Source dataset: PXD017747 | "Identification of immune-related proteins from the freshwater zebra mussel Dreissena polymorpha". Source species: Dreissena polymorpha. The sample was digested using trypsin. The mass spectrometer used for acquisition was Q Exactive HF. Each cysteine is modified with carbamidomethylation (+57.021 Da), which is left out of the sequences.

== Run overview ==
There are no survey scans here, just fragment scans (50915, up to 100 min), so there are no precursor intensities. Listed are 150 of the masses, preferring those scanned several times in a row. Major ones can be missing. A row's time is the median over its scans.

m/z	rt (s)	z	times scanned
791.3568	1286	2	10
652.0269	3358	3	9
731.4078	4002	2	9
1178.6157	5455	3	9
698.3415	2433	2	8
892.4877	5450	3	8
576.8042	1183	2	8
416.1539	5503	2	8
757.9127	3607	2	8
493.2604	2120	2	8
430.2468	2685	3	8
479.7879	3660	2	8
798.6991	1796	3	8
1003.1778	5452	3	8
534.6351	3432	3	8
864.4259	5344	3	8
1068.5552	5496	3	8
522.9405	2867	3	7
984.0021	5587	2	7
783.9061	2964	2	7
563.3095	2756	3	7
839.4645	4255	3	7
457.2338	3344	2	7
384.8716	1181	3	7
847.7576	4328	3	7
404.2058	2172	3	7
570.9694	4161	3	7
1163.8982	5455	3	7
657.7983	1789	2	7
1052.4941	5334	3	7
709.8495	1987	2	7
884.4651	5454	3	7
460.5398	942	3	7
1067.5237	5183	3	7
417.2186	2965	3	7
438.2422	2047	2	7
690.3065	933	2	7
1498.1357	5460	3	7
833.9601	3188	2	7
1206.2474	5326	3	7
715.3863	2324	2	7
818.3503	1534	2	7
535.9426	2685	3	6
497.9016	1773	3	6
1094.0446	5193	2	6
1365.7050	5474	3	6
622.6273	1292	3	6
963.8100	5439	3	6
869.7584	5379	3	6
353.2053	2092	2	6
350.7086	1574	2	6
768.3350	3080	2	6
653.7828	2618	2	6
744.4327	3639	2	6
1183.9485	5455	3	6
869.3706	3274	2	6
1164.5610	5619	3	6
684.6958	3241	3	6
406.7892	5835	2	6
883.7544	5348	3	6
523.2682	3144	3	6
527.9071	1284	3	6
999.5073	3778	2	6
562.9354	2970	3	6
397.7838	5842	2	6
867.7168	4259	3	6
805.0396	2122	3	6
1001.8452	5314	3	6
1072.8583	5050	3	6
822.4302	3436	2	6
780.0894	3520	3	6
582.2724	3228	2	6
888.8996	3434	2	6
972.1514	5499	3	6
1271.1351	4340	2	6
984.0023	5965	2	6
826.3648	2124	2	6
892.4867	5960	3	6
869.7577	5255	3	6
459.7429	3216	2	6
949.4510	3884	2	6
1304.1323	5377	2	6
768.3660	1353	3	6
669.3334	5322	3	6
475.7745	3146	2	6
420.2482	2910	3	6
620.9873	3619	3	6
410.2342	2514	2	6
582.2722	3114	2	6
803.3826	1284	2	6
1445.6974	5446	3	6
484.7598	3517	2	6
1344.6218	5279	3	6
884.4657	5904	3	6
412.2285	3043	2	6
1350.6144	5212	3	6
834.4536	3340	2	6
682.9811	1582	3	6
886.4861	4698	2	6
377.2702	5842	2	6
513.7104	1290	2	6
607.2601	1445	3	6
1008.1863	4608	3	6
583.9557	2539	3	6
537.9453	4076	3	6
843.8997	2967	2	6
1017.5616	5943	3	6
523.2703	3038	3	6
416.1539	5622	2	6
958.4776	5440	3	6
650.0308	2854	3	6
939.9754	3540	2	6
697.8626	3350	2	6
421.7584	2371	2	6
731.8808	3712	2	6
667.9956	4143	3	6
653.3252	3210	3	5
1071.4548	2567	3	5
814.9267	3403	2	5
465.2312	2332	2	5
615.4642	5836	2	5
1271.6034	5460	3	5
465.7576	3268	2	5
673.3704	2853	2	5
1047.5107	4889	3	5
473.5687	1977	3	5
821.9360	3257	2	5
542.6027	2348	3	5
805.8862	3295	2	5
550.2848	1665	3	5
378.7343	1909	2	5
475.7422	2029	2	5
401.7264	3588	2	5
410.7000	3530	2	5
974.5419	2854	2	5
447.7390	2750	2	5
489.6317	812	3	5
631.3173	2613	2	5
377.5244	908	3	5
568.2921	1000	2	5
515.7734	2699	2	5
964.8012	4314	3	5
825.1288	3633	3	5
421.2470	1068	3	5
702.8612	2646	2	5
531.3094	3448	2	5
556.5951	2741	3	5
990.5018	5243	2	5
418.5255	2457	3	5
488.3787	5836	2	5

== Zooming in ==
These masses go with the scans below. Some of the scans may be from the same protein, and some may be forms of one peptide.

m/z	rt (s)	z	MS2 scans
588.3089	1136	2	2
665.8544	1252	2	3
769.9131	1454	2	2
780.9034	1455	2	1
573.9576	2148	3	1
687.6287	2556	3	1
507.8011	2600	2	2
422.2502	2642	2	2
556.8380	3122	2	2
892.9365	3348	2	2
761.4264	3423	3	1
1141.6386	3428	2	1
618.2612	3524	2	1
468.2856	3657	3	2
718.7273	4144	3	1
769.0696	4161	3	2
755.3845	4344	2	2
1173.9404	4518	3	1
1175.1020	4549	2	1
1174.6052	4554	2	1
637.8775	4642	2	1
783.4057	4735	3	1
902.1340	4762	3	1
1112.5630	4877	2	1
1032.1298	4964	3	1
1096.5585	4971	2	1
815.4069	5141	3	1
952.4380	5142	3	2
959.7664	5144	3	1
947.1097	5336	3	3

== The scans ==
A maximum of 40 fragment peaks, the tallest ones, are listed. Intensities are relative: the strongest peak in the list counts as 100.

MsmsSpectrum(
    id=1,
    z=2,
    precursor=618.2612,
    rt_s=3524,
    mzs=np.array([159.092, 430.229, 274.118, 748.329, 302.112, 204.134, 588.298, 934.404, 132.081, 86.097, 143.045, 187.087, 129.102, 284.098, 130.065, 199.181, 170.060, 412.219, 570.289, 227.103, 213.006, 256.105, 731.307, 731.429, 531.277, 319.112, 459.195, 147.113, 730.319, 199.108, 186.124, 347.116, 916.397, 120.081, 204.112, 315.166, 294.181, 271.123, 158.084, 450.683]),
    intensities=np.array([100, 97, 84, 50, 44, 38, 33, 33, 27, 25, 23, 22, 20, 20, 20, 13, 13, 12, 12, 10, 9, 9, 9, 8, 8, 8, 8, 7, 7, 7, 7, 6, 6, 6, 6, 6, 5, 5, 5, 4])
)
Possible sequences:
1) DWWCGTPEGK - 0.99
Peak identities: 147.113 is y1; 204.134 is y2; 430.229 is y4; 531.277 is y5; 588.298 is y6; 748.329 is y7; 934.404 is y8; 302.112 is b2; 129.102 is y1-H2O; 186.124 is y2-H2O; 315.166 is y3-H2O; 412.219 is y4-H2O; 570.289 is y6-H2O; 730.319 is y7-H2O; 731.307 is y7-NH3; 916.397 is y8-H2O; 459.195 is y8-NH3++; 274.118 is a2; 199.108 is internal-TP; 227.103 is internal-PE; 347.116 is internal-WC; 159.092 is W immonium

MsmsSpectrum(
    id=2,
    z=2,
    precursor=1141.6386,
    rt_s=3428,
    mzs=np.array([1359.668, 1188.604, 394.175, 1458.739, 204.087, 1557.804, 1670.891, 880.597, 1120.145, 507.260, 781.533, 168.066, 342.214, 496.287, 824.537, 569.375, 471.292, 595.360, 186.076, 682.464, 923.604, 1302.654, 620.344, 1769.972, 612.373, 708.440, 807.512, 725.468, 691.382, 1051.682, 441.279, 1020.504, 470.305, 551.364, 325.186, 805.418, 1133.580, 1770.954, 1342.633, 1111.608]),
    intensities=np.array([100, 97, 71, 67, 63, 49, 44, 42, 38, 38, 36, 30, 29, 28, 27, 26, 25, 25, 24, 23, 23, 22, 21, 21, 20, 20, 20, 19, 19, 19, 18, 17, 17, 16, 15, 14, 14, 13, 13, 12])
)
Possible sequences:
1) KNVK(+43.01)VIVVGNPANTNALICSK - 0.90
Peak identities: 394.175 is y3; 507.260 is y4; 620.344 is y5; 691.382 is y6; 805.418 is y7; 1188.604 is y11; 1302.654 is y12; 1359.668 is y13; 1458.739 is y14; 1557.804 is y15; 1670.891 is y16; 1769.972 is y17; 342.214 is b3; 725.468 is b6; 824.537 is b7; 923.604 is b8; 1342.633 is y13-NH3; 325.186 is b3-NH3; 496.287 is b4-NH3; 595.360 is b5-NH3; 708.440 is b6-NH3; 807.512 is b7-NH3

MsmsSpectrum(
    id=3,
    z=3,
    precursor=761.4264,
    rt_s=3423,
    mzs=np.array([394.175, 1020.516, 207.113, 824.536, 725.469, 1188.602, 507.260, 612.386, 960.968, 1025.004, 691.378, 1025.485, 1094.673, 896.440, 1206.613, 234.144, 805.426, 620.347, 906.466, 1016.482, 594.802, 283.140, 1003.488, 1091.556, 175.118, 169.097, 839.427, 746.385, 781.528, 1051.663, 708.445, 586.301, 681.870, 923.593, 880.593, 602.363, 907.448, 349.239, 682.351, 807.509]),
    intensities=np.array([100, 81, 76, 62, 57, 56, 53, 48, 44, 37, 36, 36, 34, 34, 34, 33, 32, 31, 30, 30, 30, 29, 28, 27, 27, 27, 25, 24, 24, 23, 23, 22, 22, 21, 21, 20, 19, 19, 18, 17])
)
Same neutral mass as scan 2, at another charge and at about the same time. Recurring here: scan 2's b7, b8, y3, y4, y5, y6, y7 and y11.
Possible sequences:
1) KNVK(+43.01)VIVVGNPANTNALICSK - 0.80
2) K(+43.01)NVKVIVVGNPANTNALICSK - 0.10
The peaks do not settle the modification site.
Peak identities (best match): 234.144 is y2; 394.175 is y3; 507.260 is y4; 620.347 is y5; 691.378 is y6; 805.426 is y7; 906.466 is y8; 1020.516 is y9; 1091.556 is y10; 1188.602 is y11; 594.802 is y11++; 612.386 is b5; 725.469 is b6; 824.536 is b7; 923.593 is b8; 1094.673 is b10; 1003.488 is y9-NH3; 586.301 is y11-NH3++; 708.445 is b6-NH3; 807.509 is b7-NH3; 169.097 is internal-PA; 283.140 is internal-NPA

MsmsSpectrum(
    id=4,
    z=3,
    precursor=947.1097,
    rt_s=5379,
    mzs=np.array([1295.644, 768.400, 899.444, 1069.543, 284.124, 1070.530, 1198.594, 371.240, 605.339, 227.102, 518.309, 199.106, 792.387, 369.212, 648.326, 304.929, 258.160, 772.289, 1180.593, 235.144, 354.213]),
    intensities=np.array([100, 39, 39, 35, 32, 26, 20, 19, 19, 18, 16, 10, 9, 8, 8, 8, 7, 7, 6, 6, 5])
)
Possible sequences:
1) WVSMAVFSDGSYDVPEGLMYSFPVR - 0.90
Peak identities: 371.240 is y3; 518.309 is y4; 605.339 is y5; 768.400 is y6; 899.444 is y7; 1069.543 is y9; 1198.594 is y10; 1295.644 is y11; 648.326 is y11++; 354.213 is y3-NH3; 1180.593 is y10-H2O; 258.160 is a2; 199.106 is internal-PE-CO; 227.102 is internal-PE; 284.124 is internal-PEG

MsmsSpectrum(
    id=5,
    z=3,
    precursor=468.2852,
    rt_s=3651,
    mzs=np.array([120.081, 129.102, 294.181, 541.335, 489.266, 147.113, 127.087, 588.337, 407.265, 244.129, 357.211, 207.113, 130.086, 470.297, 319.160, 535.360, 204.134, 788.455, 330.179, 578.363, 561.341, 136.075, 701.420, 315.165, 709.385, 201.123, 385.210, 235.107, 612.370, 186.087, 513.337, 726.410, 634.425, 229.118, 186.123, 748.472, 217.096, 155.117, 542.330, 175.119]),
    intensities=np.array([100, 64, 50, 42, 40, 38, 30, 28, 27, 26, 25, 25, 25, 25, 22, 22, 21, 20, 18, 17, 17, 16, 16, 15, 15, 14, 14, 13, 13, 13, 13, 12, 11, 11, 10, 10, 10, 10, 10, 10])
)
Possible sequences:
1) KDLLAANVK(+43.01)IFK - 0.90
Peak identities: 147.113 is y1; 294.181 is y2; 407.265 is y3; 204.134 is y3++; 578.363 is y4; 244.129 is b2; 357.211 is b3; 470.297 is b4; 541.335 is b5; 612.370 is b6; 726.410 is b7; 129.102 is y1-H2O; 130.086 is y1-NH3; 561.341 is y4-NH3; 709.385 is b7-NH3; 513.337 is a5; 186.087 is internal-AN; 201.123 is internal-DL-CO; 229.118 is internal-DL; 120.081 is F immonium

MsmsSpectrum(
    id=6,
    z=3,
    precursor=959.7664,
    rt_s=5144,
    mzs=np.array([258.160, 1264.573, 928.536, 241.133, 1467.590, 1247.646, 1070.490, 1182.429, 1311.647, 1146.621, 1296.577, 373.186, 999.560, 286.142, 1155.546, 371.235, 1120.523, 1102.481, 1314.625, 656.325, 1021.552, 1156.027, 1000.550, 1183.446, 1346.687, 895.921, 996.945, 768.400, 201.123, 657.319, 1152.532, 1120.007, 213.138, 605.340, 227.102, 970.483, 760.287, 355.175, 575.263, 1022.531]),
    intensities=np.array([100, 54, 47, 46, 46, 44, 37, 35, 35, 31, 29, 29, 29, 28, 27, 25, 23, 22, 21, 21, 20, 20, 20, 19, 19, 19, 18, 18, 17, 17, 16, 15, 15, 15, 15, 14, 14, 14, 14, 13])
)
Possible sequences:
1) WVSMAVFSDGSYDVPEGLM(+15.99)YSFPVR and a sodium ion in place of a proton (+21.982 Da), position not fixed by the fragments - 0.40
2) anything else - 0.60
Peak identities: 371.235 is y3; 605.340 is y5; 768.400 is y6; 1311.647 is y11; 656.325 is y11++; 1102.481 is y19++; 1296.577 is y23++; 373.186 is b3; 575.263 is b5; 1467.590 is b13; 1247.646 is y11-CH4SO; 1070.490 is y19-CH4SO++; 1264.573 is y23-CH4SO++; 355.175 is b3-H2O; 258.160 is a2

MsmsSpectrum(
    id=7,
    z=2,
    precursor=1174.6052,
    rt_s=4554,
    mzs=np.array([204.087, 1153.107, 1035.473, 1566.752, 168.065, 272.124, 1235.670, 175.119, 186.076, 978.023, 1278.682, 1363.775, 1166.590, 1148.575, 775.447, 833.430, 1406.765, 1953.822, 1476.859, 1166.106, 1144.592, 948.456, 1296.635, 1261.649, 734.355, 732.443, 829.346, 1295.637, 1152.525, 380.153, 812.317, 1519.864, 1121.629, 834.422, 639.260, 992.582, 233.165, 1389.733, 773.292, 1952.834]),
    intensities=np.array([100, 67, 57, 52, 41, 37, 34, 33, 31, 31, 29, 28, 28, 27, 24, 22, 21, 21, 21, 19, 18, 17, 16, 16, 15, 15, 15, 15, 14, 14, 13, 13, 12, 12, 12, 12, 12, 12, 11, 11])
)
Possible sequences: no peptide assigned

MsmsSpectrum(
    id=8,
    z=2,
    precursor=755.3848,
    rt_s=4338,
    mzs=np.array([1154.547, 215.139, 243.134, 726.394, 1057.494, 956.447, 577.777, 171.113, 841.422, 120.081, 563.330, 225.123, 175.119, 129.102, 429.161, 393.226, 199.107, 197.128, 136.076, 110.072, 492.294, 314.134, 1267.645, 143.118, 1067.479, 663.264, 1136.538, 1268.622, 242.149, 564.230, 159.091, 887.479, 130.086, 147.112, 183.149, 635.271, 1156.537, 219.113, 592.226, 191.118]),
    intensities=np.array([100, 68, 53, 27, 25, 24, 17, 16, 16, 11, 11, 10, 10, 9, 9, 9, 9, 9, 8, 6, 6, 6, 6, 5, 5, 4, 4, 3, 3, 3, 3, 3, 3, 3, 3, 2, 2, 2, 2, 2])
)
Possible sequences:
1) EIIPTDDYAVAFR - 0.99
Peak identities: 175.119 is y1; 393.226 is y3; 492.294 is y4; 563.330 is y5; 726.394 is y6; 841.422 is y7; 956.447 is y8; 1057.494 is y9; 1154.547 is y10; 577.777 is y10++; 243.134 is b2; 1136.538 is y10-H2O; 225.123 is b2-H2O; 215.139 is a2; 143.118 is internal-AV-CO; 171.113 is internal-AV; 191.118 is internal-AF-CO; 199.107 is internal-PT; 219.113 is internal-AF; 242.149 is internal-AVA; 314.134 is internal-PTD; 429.161 is internal-PTDD; 592.226 is internal-PTDDY; 663.264 is internal-PTDDYA; 120.081 is F immonium; 136.076 is Y immonium

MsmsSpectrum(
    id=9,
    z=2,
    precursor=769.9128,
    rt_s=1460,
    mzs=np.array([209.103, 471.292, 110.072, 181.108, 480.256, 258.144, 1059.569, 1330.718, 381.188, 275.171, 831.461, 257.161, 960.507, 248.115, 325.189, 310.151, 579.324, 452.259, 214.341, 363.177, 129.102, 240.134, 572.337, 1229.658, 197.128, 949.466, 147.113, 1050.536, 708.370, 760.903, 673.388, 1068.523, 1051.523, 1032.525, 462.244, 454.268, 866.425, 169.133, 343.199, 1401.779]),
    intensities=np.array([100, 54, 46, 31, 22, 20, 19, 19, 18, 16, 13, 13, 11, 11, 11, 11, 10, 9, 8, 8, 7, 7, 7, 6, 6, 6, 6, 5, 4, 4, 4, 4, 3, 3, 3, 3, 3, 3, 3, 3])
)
Possible sequences:
1) HATAVVEGTTTPVQK - 0.99
Peak identities: 147.113 is y1; 275.171 is y2; 471.292 is y4; 572.337 is y5; 673.388 is y6; 831.461 is y8; 960.507 is y9; 1059.569 is y10; 1229.658 is y12; 1330.718 is y13; 209.103 is b2; 310.151 is b3; 381.188 is b4; 480.256 is b5; 579.324 is b6; 708.370 is b7; 866.425 is b9; 1068.523 is b11; 129.102 is y1-H2O; 257.161 is y2-H2O; 258.144 is y2-NH3; 454.268 is y4-NH3; 363.177 is b4-H2O; 462.244 is b5-H2O; 949.466 is b10-H2O; 1050.536 is b11-H2O; 181.108 is a2; 452.259 is a5; 760.903 is parent-H2O++; 169.133 is internal-PV-CO; 197.128 is internal-PV; 325.189 is internal-PVQ; 343.199 is internal-ATAV; 110.072 is H immonium

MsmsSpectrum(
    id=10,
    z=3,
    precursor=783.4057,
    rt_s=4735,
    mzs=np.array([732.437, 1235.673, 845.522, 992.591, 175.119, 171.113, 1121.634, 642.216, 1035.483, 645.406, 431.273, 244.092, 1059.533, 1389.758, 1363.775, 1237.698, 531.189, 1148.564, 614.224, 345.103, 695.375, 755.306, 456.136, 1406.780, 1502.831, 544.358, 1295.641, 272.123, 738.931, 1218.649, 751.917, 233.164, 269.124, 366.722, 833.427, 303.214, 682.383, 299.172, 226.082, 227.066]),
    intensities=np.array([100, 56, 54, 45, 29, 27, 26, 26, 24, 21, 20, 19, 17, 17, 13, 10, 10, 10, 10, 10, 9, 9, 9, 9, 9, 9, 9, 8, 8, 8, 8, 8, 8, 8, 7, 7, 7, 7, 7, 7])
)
Possible sequences: none found

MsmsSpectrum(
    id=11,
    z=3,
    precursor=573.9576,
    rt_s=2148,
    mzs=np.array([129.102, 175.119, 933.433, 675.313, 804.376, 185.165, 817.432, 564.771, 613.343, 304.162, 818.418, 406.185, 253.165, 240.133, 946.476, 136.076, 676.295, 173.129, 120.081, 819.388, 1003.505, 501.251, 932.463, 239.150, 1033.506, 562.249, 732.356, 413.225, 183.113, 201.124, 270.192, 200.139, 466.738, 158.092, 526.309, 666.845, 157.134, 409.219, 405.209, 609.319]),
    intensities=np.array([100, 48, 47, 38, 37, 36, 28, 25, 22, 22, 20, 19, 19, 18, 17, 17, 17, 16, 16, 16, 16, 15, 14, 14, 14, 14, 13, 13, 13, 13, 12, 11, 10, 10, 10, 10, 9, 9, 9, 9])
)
Possible sequences:
1) QKMDLTAKELEEER - 0.99
Peak identities: 175.119 is y1; 304.162 is y2; 562.249 is y4; 804.376 is y6; 932.463 is y7; 466.738 is y7++; 1003.505 is y8; 609.319 is y10++; 666.845 is y11++; 732.356 is y12++; 158.092 is y1-NH3; 239.150 is b2-H2O; 240.133 is b2-NH3

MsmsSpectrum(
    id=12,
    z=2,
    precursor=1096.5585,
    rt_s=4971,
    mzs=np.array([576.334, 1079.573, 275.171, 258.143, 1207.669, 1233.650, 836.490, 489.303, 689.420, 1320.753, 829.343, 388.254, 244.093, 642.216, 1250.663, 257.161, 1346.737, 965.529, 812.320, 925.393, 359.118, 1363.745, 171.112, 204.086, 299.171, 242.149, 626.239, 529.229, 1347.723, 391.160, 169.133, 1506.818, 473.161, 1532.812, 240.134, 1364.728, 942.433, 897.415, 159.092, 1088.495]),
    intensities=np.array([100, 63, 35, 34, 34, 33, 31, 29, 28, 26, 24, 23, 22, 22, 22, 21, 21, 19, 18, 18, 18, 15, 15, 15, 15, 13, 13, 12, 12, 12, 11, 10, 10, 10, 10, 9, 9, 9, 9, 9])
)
Possible sequences:
1) AVQDDNWLK(+43.01)NEFISTIQK - 0.90
Peak identities: 275.171 is y2; 388.254 is y3; 489.303 is y4; 576.334 is y5; 689.420 is y6; 836.490 is y7; 965.529 is y8; 1079.573 is y9; 1250.663 is y10; 1363.745 is y11; 171.112 is b2; 299.171 is b3; 529.229 is b5; 829.343 is b7; 942.433 is b8; 257.161 is y2-H2O; 258.143 is y2-NH3; 1233.650 is y10-NH3; 1346.737 is y11-NH3; 1532.812 is y12-NH3; 626.239 is b6-NH3; 812.320 is b7-NH3; 242.149 is internal-IQ; 244.093 is internal-QD; 359.118 is internal-QDD; 391.160 is internal-NEF; 473.161 is internal-QDDN; 159.092 is W immonium

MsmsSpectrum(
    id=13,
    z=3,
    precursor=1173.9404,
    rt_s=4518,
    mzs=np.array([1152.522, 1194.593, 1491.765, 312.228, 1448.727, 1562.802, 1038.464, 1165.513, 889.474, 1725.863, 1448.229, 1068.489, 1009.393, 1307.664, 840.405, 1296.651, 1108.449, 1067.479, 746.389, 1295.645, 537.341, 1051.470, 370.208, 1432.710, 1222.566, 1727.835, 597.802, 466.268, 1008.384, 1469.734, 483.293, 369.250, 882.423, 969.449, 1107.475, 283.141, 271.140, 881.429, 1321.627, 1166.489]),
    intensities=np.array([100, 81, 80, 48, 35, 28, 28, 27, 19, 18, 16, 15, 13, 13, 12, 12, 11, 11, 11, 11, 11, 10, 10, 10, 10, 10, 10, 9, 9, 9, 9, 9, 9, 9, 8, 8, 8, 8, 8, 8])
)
Possible sequences: unknown

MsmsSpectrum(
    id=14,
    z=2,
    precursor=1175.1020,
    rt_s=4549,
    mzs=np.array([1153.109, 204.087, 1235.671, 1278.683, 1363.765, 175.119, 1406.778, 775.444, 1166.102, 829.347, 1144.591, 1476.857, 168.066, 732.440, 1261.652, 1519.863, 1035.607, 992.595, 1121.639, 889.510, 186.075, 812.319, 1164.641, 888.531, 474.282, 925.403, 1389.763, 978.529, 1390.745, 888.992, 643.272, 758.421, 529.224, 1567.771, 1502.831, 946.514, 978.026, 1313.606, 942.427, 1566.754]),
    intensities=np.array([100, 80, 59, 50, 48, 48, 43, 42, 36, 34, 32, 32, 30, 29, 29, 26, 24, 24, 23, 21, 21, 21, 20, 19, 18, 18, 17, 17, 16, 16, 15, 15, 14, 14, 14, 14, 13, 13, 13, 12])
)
Possible sequences: no confident match

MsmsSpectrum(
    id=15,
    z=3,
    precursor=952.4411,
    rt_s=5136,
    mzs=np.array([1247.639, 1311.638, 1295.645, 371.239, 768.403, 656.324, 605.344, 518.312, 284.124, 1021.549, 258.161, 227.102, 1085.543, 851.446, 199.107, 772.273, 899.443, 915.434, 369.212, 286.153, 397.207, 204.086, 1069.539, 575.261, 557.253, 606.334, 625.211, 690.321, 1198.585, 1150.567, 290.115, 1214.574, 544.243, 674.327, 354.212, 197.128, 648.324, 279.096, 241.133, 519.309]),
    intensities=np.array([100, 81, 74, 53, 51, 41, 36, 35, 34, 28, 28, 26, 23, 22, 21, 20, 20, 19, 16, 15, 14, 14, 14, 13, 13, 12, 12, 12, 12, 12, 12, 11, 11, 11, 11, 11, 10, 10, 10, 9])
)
Against scan 4, this peptide measures about 15.99 Da heavier. Recurring here: that scan's y3, y4, y5 and y6. Moved by the same mass, divided by the ion's charge: scan 4's y7 to 915.434, y9 to 1085.543, y10 to 1214.574, y11 to 1311.638, y11++ to 656.324.
Possible sequences:
1) WVSMAVFSDGSYDVPEGLM(+15.99)YSFPVR - 0.90
Peak identities: 371.239 is y3; 518.312 is y4; 605.344 is y5; 768.403 is y6; 915.434 is y7; 1085.543 is y9; 1214.574 is y10; 1311.638 is y11; 656.324 is y11++; 286.153 is b2; 575.261 is b5; 674.327 is b6; 354.212 is y3-NH3; 1021.549 is y9-CH4SO; 1247.639 is y11-CH4SO; 557.253 is b5-H2O; 258.161 is a2; 197.128 is internal-VP; 199.107 is internal-PE-CO; 227.102 is internal-PE; 279.096 is internal-YD; 284.124 is internal-PEG; 290.115 is internal-SMA; 397.207 is internal-PEGL; 544.243 is internal-PEGLM(+15.99)

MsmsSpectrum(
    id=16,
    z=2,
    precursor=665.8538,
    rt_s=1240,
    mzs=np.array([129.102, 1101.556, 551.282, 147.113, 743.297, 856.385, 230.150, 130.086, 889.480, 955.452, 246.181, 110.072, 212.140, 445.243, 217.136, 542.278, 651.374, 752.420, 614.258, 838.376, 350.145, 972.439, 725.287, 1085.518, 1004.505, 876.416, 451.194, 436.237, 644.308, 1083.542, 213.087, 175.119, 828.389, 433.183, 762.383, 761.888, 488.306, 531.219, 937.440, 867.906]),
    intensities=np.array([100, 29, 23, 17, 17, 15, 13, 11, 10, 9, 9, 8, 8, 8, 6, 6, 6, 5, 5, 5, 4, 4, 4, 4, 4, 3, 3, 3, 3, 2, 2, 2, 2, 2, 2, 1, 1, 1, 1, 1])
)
Possible sequences:
1) TKPDHTYEIVK - 0.99
Peak identities: 147.113 is y1; 246.181 is y2; 488.306 is y4; 651.374 is y5; 752.420 is y6; 889.480 is y7; 445.243 is y7++; 1004.505 is y8; 1101.556 is y9; 551.282 is y9++; 230.150 is b2; 972.439 is b8; 1085.518 is b9; 129.102 is y1-H2O; 130.086 is y1-NH3; 436.237 is y7-H2O++; 1083.542 is y9-H2O; 542.278 is y9-H2O++; 212.140 is b2-H2O; 213.087 is internal-PD; 350.145 is internal-PDH; 451.194 is internal-PDHT; 531.219 is internal-HTYE; 614.258 is internal-PDHTY; 743.297 is internal-PDHTYE; 110.072 is H immonium

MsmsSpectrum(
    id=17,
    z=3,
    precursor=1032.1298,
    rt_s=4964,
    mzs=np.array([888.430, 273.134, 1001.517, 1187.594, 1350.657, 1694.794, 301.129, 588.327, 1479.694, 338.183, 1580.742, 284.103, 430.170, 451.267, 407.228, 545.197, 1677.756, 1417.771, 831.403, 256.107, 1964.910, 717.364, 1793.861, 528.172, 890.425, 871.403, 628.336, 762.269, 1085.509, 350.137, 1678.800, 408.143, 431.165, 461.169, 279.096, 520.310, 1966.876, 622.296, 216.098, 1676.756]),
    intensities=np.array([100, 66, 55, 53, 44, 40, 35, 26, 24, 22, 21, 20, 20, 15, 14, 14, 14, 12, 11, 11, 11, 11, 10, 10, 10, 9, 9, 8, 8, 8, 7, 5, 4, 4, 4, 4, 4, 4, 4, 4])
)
Possible sequences:
1) NWEDYAFGFGNVNTEYWIGNEHLYR - 0.99
Peak identities: 338.183 is y2; 451.267 is y3; 588.327 is y4; 717.364 is y5; 831.403 is y6; 888.430 is y7; 1001.517 is y8; 1187.594 is y9; 1350.657 is y10; 1479.694 is y11; 1580.742 is y12; 1694.794 is y13; 1793.861 is y14; 1964.910 is y16; 301.129 is b2; 430.170 is b3; 545.197 is b4; 871.403 is y7-NH3; 1676.756 is y13-H2O; 1677.756 is y13-NH3; 284.103 is b2-NH3; 528.172 is b4-NH3; 762.269 is b6-NH3; 273.134 is a2; 216.098 is internal-NT; 279.096 is internal-DY; 350.137 is internal-DYA

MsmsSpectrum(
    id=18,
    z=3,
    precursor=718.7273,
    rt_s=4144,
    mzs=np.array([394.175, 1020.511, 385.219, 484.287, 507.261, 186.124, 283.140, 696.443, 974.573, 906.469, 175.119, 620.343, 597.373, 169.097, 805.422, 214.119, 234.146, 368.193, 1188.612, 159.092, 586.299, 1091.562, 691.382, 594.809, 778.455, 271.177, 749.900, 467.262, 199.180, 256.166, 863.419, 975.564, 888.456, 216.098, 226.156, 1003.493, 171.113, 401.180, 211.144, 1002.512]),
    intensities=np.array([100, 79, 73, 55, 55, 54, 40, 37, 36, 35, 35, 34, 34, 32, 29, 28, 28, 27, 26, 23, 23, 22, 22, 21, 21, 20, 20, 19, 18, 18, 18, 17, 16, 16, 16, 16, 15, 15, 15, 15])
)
Against scan 2, the neutral mass is about 128.10 Da lighter. Recurring here: scan 2's y3, y4, y5, y6, y7 and y11. Moved by the same mass: scan 2's b6 to 597.373 (b5 here), b7 to 696.443 (b6 here).
Possible sequences:
1) NVK(+43.01)VIVVGNPANTNALICSK - 0.90
Peak identities: 234.146 is y2; 394.175 is y3; 507.261 is y4; 620.343 is y5; 691.382 is y6; 805.422 is y7; 906.469 is y8; 1020.511 is y9; 1091.562 is y10; 1188.612 is y11; 594.809 is y11++; 214.119 is b2; 385.219 is b3; 484.287 is b4; 597.373 is b5; 696.443 is b6; 888.456 is y8-H2O; 1002.512 is y9-H2O; 1003.493 is y9-NH3; 586.299 is y11-NH3++; 368.193 is b3-NH3; 467.262 is b4-NH3; 186.124 is a2; 169.097 is internal-PA; 216.098 is internal-NT; 256.166 is internal-VVG; 271.177 is internal-VK(+43.01); 283.140 is internal-NPA; 401.180 is internal-ANTN

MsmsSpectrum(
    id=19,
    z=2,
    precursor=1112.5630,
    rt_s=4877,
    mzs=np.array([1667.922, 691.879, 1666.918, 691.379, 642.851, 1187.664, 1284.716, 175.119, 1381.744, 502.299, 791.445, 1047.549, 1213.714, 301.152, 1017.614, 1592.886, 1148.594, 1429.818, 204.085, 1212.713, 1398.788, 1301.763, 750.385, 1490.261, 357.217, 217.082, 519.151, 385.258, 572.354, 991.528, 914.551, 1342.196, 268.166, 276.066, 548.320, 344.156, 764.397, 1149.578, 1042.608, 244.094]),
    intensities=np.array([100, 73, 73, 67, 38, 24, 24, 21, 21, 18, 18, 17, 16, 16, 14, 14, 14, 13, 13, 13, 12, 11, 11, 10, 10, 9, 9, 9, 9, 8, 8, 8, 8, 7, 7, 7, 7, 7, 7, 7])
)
Possible sequences:
1) DCNELYQNGILISGVYPIR - 0.99
Peak identities: 175.119 is y1; 385.258 is y3; 548.320 is y4; 791.445 is y7; 1017.614 is y9; 1301.763 is y12; 1429.818 is y13; 1592.886 is y14; 276.066 is b2; 519.151 is b4
Further peaks fit a co-eluting peptide: SEVACDYNAGLQSALAGLINR, 2+, precursor 1111.55. Ions: 217.082 is b2; 572.354 is y5; 914.551 is y9; 1042.608 is y10; 1212.713 is y12

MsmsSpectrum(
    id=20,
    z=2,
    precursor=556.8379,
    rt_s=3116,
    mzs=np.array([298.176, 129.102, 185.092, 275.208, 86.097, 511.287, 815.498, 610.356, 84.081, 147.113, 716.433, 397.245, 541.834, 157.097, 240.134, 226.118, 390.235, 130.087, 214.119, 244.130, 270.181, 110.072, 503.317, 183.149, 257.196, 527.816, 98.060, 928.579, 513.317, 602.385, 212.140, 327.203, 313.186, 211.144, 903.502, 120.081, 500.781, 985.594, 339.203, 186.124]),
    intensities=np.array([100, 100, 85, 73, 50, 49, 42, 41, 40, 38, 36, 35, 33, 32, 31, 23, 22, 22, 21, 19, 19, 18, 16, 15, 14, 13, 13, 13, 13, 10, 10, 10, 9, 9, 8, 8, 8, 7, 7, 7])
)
Possible sequences:
1) KGEPVVKEVK - 0.65
2) PTVVAQVSLAK - 0.05
3) anything else - 0.30
The fragments do not clearly separate these candidates.
Peak identities (best match): 147.113 is y1; 503.317 is y4; 602.385 is y5; 186.124 is b2; 511.287 is b5; 610.356 is b6; 129.102 is y1-H2O; 130.087 is y1-NH3; 84.081 is K-NH3 immonium

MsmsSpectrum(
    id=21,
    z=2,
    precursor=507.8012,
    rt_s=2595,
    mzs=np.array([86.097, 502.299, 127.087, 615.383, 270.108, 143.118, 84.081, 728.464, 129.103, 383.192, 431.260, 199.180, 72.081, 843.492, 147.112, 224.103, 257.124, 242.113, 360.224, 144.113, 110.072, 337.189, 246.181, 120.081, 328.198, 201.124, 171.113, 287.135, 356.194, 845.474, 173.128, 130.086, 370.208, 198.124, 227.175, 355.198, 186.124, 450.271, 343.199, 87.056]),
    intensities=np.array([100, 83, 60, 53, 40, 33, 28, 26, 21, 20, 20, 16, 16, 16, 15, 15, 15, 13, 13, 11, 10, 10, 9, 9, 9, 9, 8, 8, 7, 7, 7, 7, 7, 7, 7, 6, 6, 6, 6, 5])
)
Possible sequences:
1) K(+43.01)DLLAANVK - 0.80
2) (+43.01)-KDLLAANVK - 0.10
The peaks do not settle the modification site.
Peak identities (best match): 147.112 is y1; 246.181 is y2; 360.224 is y3; 431.260 is y4; 502.299 is y5; 615.383 is y6; 728.464 is y7; 843.492 is y8; 287.135 is b2; 129.103 is y1-H2O; 130.086 is y1-NH3; 343.199 is y3-NH3; 270.108 is b2-NH3; 383.192 is b3-NH3; 144.113 is a1; 199.180 is internal-LL-CO; 227.175 is internal-LL; 257.124 is internal-AAN; 356.194 is internal-AANV; 370.208 is internal-LAAN; 72.081 is V immonium; 84.081 is K-NH3 immonium; 86.097 is L/I immonium; 87.056 is N immonium

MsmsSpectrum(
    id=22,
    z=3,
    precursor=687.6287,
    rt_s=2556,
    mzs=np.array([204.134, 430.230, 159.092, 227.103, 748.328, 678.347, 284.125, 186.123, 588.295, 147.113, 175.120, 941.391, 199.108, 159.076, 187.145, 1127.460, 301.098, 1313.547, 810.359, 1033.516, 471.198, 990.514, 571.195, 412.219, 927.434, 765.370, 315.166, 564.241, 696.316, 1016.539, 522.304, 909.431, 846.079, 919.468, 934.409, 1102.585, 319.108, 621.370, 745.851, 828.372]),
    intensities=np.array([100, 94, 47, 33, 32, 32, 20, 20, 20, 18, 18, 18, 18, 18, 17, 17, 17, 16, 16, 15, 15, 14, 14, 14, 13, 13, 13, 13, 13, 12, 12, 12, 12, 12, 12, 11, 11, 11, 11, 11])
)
Against scan 1, this peptide measures about 825.36 Da heavier. Recurring here: that scan's y1, y2, y4, y6, y7 and y8. Shifted by that mass: that scan's b2 to 1127.460 (b9 here).
Possible sequences:
1) ASCDHVRDWWCGTPEGK - 0.99
Peak identities: 147.113 is y1; 204.134 is y2; 430.230 is y4; 588.295 is y6; 748.328 is y7; 934.409 is y8; 696.316 is y11++; 745.851 is y12++; 159.076 is b2; 319.108 is b3; 571.195 is b5; 941.391 is b8; 471.198 is b8++; 1127.460 is b9; 564.241 is b9++; 1313.547 is b10; 186.123 is y2-H2O; 315.166 is y3-H2O; 412.219 is y4-H2O; 301.098 is b3-H2O; 199.108 is internal-TP; 227.103 is internal-PE; 284.125 is internal-PEG; 159.092 is W immonium

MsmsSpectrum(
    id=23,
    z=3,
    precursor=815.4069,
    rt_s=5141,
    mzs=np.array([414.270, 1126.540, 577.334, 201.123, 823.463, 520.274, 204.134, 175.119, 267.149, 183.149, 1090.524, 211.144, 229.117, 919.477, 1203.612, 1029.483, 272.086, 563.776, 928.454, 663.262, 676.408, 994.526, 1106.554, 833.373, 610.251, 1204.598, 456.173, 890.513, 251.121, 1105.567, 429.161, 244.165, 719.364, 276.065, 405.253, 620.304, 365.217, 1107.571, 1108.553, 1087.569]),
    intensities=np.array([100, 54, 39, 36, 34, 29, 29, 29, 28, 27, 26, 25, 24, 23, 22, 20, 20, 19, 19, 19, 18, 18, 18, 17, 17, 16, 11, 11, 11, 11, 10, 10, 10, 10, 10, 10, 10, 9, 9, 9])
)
Possible sequences:
1) DCSFPLLKEIIPTDDYAVAFK at M+2 - 0.90
Peak identities: 365.217 is y3; 928.454 is y8; 1029.483 is y9; 1126.540 is y10; 563.776 is y10++; 620.304 is y11++; 276.065 is b2; 833.373 is b7; 1090.524 is b9; 1203.612 is b10; 1108.553 is y10-H2O; 429.161 is internal-PTDD; 663.262 is internal-PTDDYA

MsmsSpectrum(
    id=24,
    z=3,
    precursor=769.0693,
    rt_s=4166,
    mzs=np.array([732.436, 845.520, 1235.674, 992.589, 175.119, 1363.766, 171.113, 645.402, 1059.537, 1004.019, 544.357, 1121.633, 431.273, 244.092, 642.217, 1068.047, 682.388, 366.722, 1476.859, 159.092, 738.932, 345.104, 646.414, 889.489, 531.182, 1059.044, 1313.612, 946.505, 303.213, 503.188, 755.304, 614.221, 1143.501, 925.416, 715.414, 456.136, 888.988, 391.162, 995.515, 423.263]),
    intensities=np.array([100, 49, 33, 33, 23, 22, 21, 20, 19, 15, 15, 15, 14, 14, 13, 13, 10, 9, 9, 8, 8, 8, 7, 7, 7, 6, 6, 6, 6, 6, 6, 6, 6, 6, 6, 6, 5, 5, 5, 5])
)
Against scan 12, the neutral mass is about 113.08 Da heavier. The peaks in common include that scan's b2. Shifted by that mass: scan 12's y10 to 1363.766 (y11 here), y11 to 1476.859 (y12 here).
Possible sequences:
1) AVQDDNWLKNEFISTIQKR - 0.99
Peak identities: 175.119 is y1; 303.213 is y2; 431.273 is y3; 544.357 is y4; 645.402 is y5; 732.436 is y6; 366.722 is y6++; 845.520 is y7; 423.263 is y7++; 992.589 is y8; 1121.633 is y9; 1235.674 is y10; 1363.766 is y11; 682.388 is y11++; 1476.859 is y12; 738.932 is y12++; 888.988 is y14++; 946.505 is y15++; 1004.019 is y16++; 1068.047 is y17++; 171.113 is b2; 1313.612 is b11; 715.414 is y6-NH3; 1059.044 is y17-H2O++; 1059.537 is y17-NH3++; 244.092 is internal-QD; 345.104 is internal-DDN; 391.162 is internal-NEF; 531.182 is internal-DDNW; 159.092 is W immonium; 889.489 is y14++ iso1

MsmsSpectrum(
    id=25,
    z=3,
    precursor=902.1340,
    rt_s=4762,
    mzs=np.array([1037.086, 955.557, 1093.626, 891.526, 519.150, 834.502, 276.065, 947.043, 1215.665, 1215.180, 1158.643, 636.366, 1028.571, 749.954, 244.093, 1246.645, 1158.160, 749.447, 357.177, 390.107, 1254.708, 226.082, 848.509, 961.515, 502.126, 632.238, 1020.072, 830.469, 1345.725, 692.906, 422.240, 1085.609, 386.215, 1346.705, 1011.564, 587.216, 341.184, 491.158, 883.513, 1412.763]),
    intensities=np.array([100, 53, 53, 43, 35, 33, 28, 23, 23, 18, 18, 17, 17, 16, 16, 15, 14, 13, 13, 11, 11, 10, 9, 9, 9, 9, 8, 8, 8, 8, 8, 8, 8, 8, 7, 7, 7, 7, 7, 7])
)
Possible sequences:
1) DCNELYQNGILISGVYPIRLPNR - 0.99
Peak identities: 386.215 is y3; 636.366 is y11++; 692.906 is y12++; 749.447 is y13++; 834.502 is y15++; 891.526 is y16++; 955.557 is y17++; 1037.086 is y18++; 1093.626 is y19++; 1215.180 is y21++; 276.065 is b2; 390.107 is b3; 519.150 is b4; 632.238 is b5; 848.509 is y7-NH3; 1011.564 is y8-NH3; 1254.708 is y11-NH3; 947.043 is y17-NH3++; 1028.571 is y18-NH3++; 502.126 is b4-NH3; 491.158 is a4; 226.082 is internal-NE-H2O; 244.093 is internal-NE; 357.177 is internal-NEL; 749.954 is y13++ iso1

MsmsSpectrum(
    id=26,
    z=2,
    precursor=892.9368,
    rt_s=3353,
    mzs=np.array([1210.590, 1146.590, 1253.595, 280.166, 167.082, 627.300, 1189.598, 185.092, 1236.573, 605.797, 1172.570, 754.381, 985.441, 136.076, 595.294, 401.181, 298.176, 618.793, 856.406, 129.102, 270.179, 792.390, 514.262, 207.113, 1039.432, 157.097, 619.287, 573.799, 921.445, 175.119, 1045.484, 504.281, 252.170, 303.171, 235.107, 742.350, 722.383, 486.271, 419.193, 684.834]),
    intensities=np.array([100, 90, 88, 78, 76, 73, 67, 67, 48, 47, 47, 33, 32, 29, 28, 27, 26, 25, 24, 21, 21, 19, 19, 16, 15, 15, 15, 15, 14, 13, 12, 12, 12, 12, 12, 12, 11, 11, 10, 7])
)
Possible sequences:
1) YAPSIPK(+43.01)ENFTAM(+15.99)TR - 0.90
Peak identities: 175.119 is y1; 595.294 is y5; 742.350 is y6; 856.406 is y7; 985.441 is y8; 1253.595 is y10; 627.300 is y10++; 235.107 is b2; 419.193 is b4; 921.445 is y8-CH4SO; 1189.598 is y10-CH4SO; 1236.573 is y10-NH3; 618.793 is y10-NH3++; 401.181 is b4-H2O; 514.262 is b5-H2O; 1172.570 is b10-H2O; 207.113 is a2; 280.166 is internal-PSI-H2O; 298.176 is internal-PSI; 136.076 is Y immonium

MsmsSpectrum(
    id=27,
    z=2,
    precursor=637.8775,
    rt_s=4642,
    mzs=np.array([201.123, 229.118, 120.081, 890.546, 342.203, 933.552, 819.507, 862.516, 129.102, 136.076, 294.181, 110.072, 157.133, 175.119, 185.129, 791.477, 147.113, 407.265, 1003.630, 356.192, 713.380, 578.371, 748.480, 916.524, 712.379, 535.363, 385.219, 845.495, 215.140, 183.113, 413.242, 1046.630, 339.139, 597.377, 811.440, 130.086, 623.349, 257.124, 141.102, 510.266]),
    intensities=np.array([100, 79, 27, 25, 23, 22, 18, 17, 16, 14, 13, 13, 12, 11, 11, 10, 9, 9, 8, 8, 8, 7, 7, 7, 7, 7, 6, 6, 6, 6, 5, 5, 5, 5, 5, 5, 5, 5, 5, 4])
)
Compared with scan 5, the neutral mass is about 128.09 Da lighter. Recurring here: scan 5's y1, y2, y3 and y4. Moved by the same mass: that scan's b3 to 229.118 (b2 here), b4 to 342.203 (b3 here), b5 to 413.242 (b4 here).
Possible sequences:
1) DLLAANVK(+43.01)IFK - 0.85
2) anything else - 0.15
Peak identities: 147.113 is y1; 294.181 is y2; 407.265 is y3; 578.371 is y4; 791.477 is y6; 862.516 is y7; 933.552 is y8; 1046.630 is y9; 229.118 is b2; 342.203 is b3; 413.242 is b4; 129.102 is y1-H2O; 130.086 is y1-NH3; 845.495 is y7-NH3; 916.524 is y8-NH3; 201.123 is a2; 157.133 is internal-LA-CO; 185.129 is internal-LA; 257.124 is internal-AAN; 356.192 is internal-AANV; 385.219 is internal-NVK(+43.01); 120.081 is F immonium

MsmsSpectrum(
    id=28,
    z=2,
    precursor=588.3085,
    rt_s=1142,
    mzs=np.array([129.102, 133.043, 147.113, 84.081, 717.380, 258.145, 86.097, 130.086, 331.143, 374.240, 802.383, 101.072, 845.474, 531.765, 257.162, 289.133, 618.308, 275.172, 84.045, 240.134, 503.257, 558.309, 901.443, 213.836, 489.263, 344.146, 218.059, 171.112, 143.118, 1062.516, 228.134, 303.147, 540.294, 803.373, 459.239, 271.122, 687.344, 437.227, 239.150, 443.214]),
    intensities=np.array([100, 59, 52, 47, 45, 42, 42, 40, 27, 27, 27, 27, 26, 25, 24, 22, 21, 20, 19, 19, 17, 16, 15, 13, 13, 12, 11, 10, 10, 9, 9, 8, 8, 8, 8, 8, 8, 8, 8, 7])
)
Possible sequences:
1) LGCKVEDVQK - 0.99
Peak identities: 147.113 is y1; 275.172 is y2; 374.240 is y3; 489.263 is y4; 618.308 is y5; 717.380 is y6; 845.474 is y7; 503.257 is y8++; 1062.516 is y9; 531.765 is y9++; 171.112 is b2; 331.143 is b3; 459.239 is b4; 558.309 is b5; 687.344 is b6; 802.383 is b7; 901.443 is b8; 129.102 is y1-H2O; 130.086 is y1-NH3; 257.162 is y2-H2O; 258.145 is y2-NH3; 540.294 is b5-H2O; 143.118 is a2; 303.147 is a3; 218.059 is internal-GC; 228.134 is internal-VQ; 289.133 is internal-CK; 344.146 is internal-VED; 443.214 is internal-VEDV; 84.045 is E-H2O immonium; 84.081 is K-NH3 immonium; 86.097 is L/I immonium; 101.072 is Q immonium; 133.043 is C(cam) immonium

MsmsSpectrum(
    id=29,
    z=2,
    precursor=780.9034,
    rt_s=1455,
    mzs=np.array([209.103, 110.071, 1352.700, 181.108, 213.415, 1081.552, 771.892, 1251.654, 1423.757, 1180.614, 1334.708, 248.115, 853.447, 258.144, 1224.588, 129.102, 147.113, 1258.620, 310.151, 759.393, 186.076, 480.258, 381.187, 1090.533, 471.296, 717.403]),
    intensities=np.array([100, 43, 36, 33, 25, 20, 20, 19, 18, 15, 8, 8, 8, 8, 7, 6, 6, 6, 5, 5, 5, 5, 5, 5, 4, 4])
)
Relative to scan 9, the neutral mass is about 21.98 Da heavier. The peaks in common include that scan's b2, b3, b4, b5, y1 and y4. Moved by the same mass: scan 9's y10 to 1081.552, y12 to 1251.654, y13 to 1352.700.
Possible sequences:
1) HATAVVEGTTTPVQK plus a sodium ion in place of a proton (+21.982 Da), site not determined - 0.90
Peak identities: 147.113 is y1; 471.296 is y4; 1081.552 is y10; 1180.614 is y11; 1251.654 is y12; 1352.700 is y13; 1423.757 is y14; 209.103 is b2; 310.151 is b3; 381.187 is b4; 480.258 is b5; 1090.533 is b11; 129.102 is y1-H2O; 258.144 is y2-NH3; 1334.708 is y13-H2O; 181.108 is a2; 771.892 is parent-H2O++; 110.071 is H immonium

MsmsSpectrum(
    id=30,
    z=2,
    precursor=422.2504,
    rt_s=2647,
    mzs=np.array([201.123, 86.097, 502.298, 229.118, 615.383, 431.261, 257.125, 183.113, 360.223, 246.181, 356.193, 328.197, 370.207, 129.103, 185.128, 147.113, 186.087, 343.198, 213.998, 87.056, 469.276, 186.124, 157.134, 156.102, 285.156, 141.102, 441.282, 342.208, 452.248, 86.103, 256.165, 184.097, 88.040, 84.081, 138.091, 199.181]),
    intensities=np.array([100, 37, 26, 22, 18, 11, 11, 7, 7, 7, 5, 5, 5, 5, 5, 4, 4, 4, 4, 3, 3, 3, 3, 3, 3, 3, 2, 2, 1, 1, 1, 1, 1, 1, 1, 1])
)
Relative to scan 27, this peptide measures about 431.25 Da lighter. Recurring here: that scan's b2 and y1. Shifted by that mass: scan 27's y6 to 360.223 (y3 here), y7 to 431.261 (y4 here), y8 to 502.298 (y5 here), y9 to 615.383 (y6 here).
Possible sequences:
1) DLLAANVK - 0.99
Peak identities: 147.113 is y1; 246.181 is y2; 360.223 is y3; 431.261 is y4; 502.298 is y5; 615.383 is y6; 229.118 is b2; 129.103 is y1-H2O; 343.198 is y3-NH3; 88.040 is a1; 201.123 is a2; 157.134 is internal-LA-CO; 185.128 is internal-LA; 186.087 is internal-AN; 256.165 is internal-LAA; 257.125 is internal-AAN; 285.156 is internal-ANV; 356.193 is internal-AANV; 370.207 is internal-LAAN; 84.081 is K-NH3 immonium; 86.097 is L/I immonium; 87.056 is N immonium

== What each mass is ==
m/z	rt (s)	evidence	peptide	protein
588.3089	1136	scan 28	LGCKVEDVQK	Malate dehydrogenase (A0A9D4KTC6)
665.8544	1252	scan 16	TKPDHTYEIVK	Malate dehydrogenase (A0A9D4KTC6)
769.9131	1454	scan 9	HATAVVEGTTTPVQK	Malate dehydrogenase (A0A9D4KTC6)
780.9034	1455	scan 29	HATAVVEGTTTPVQK and a sodium ion in place of a proton (+21.982 Da), position not fixed by the fragments	Malate dehydrogenase (A0A9D4KTC6)
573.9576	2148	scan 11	QKMDLTAKELEEER	Malate dehydrogenase (A0A9D4KTC6)
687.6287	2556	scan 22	ASCDHVRDWWCGTPEGK	Malate dehydrogenase (A0A9D4KTC6)
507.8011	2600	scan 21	K(+43.01)DLLAANVK (site uncertain)	Malate dehydrogenase (A0A9D4KTC6)
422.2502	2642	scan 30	DLLAANVK	Malate dehydrogenase (A0A9D4KTC6)
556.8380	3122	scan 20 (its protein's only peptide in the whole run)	KGEPVVKEVK (uncertain)	Transposase (A0A9D4DH15), if the peptide is right (rests on one peptide)
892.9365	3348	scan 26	YAPSIPK(+43.01)ENFTAM(+15.99)TR	Malate dehydrogenase (A0A9D4KTC6)
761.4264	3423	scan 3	KNVK(+43.01)VIVVGNPANTNALICSK (site uncertain)	Malate dehydrogenase (A0A9D4KTC6)
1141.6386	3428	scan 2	KNVK(+43.01)VIVVGNPANTNALICSK	Malate dehydrogenase (A0A9D4KTC6)
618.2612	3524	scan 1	DWWCGTPEGK	Malate dehydrogenase (A0A9D4KTC6)
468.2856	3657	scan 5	KDLLAANVK(+43.01)IFK	Malate dehydrogenase (A0A9D4KTC6)
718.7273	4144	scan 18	NVK(+43.01)VIVVGNPANTNALICSK	Malate dehydrogenase (A0A9D4KTC6)
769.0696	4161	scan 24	AVQDDNWLKNEFISTIQKR	Malate dehydrogenase (A0A9D4KTC6)
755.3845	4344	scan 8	EIIPTDDYAVAFR	a variant or close relative of Malate dehydrogenase (A0A9D4KTC6)
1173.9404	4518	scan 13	unknown	-
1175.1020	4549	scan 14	unknown	-
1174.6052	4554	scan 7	unknown	-
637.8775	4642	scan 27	DLLAANVK(+43.01)IFK	Malate dehydrogenase (A0A9D4KTC6)
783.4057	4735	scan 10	unknown	-
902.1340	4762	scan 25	DCNELYQNGILISGVYPIRLPNR	Fibrinogen C-terminal domain-containing protein (A0A9D4MU65)
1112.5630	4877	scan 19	DCNELYQNGILISGVYPIR	Fibrinogen C-terminal domain-containing protein (A0A9D4MU65)
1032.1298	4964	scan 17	NWEDYAFGFGNVNTEYWIGNEHLYR	Fibrinogen C-terminal domain-containing protein (A0A9D4MU65)
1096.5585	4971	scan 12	AVQDDNWLK(+43.01)NEFISTIQK	Malate dehydrogenase (A0A9D4KTC6)
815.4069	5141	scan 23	DCSFPLLKEIIPTDDYAVAFK at M+2	Malate dehydrogenase (A0A9D4KTC6)
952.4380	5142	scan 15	WVSMAVFSDGSYDVPEGLM(+15.99)YSFPVR	Malate dehydrogenase (A0A9D4KTC6)
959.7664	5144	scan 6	WVSMAVFSDGSYDVPEGLM(+15.99)YSFPVR plus a sodium ion in place of a proton (+21.982 Da), site not determined (only a guess)	Malate dehydrogenase (A0A9D4KTC6), if the peptide is right
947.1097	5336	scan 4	WVSMAVFSDGSYDVPEGLMYSFPVR	Malate dehydrogenase (A0A9D4KTC6)

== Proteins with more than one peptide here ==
- Scans 1, 2, 3, 4, 5, 8, 9, 11, 12, 15, 16, 18, 21, 22, 23, 24, 26, 27, 28, 29 and 30: 18 peptides of Malate dehydrogenase (DPMN_087807, A0A9D4KTC6) or of its close relatives. Scan 6 may belong here too.
- Scans 17, 19 and 25: 3 peptides of Fibrinogen C-terminal domain-containing protein (DPMN_007927, A0A9D4MU65). These scans cover residues 109-131 and 163-187 of its 390 residues.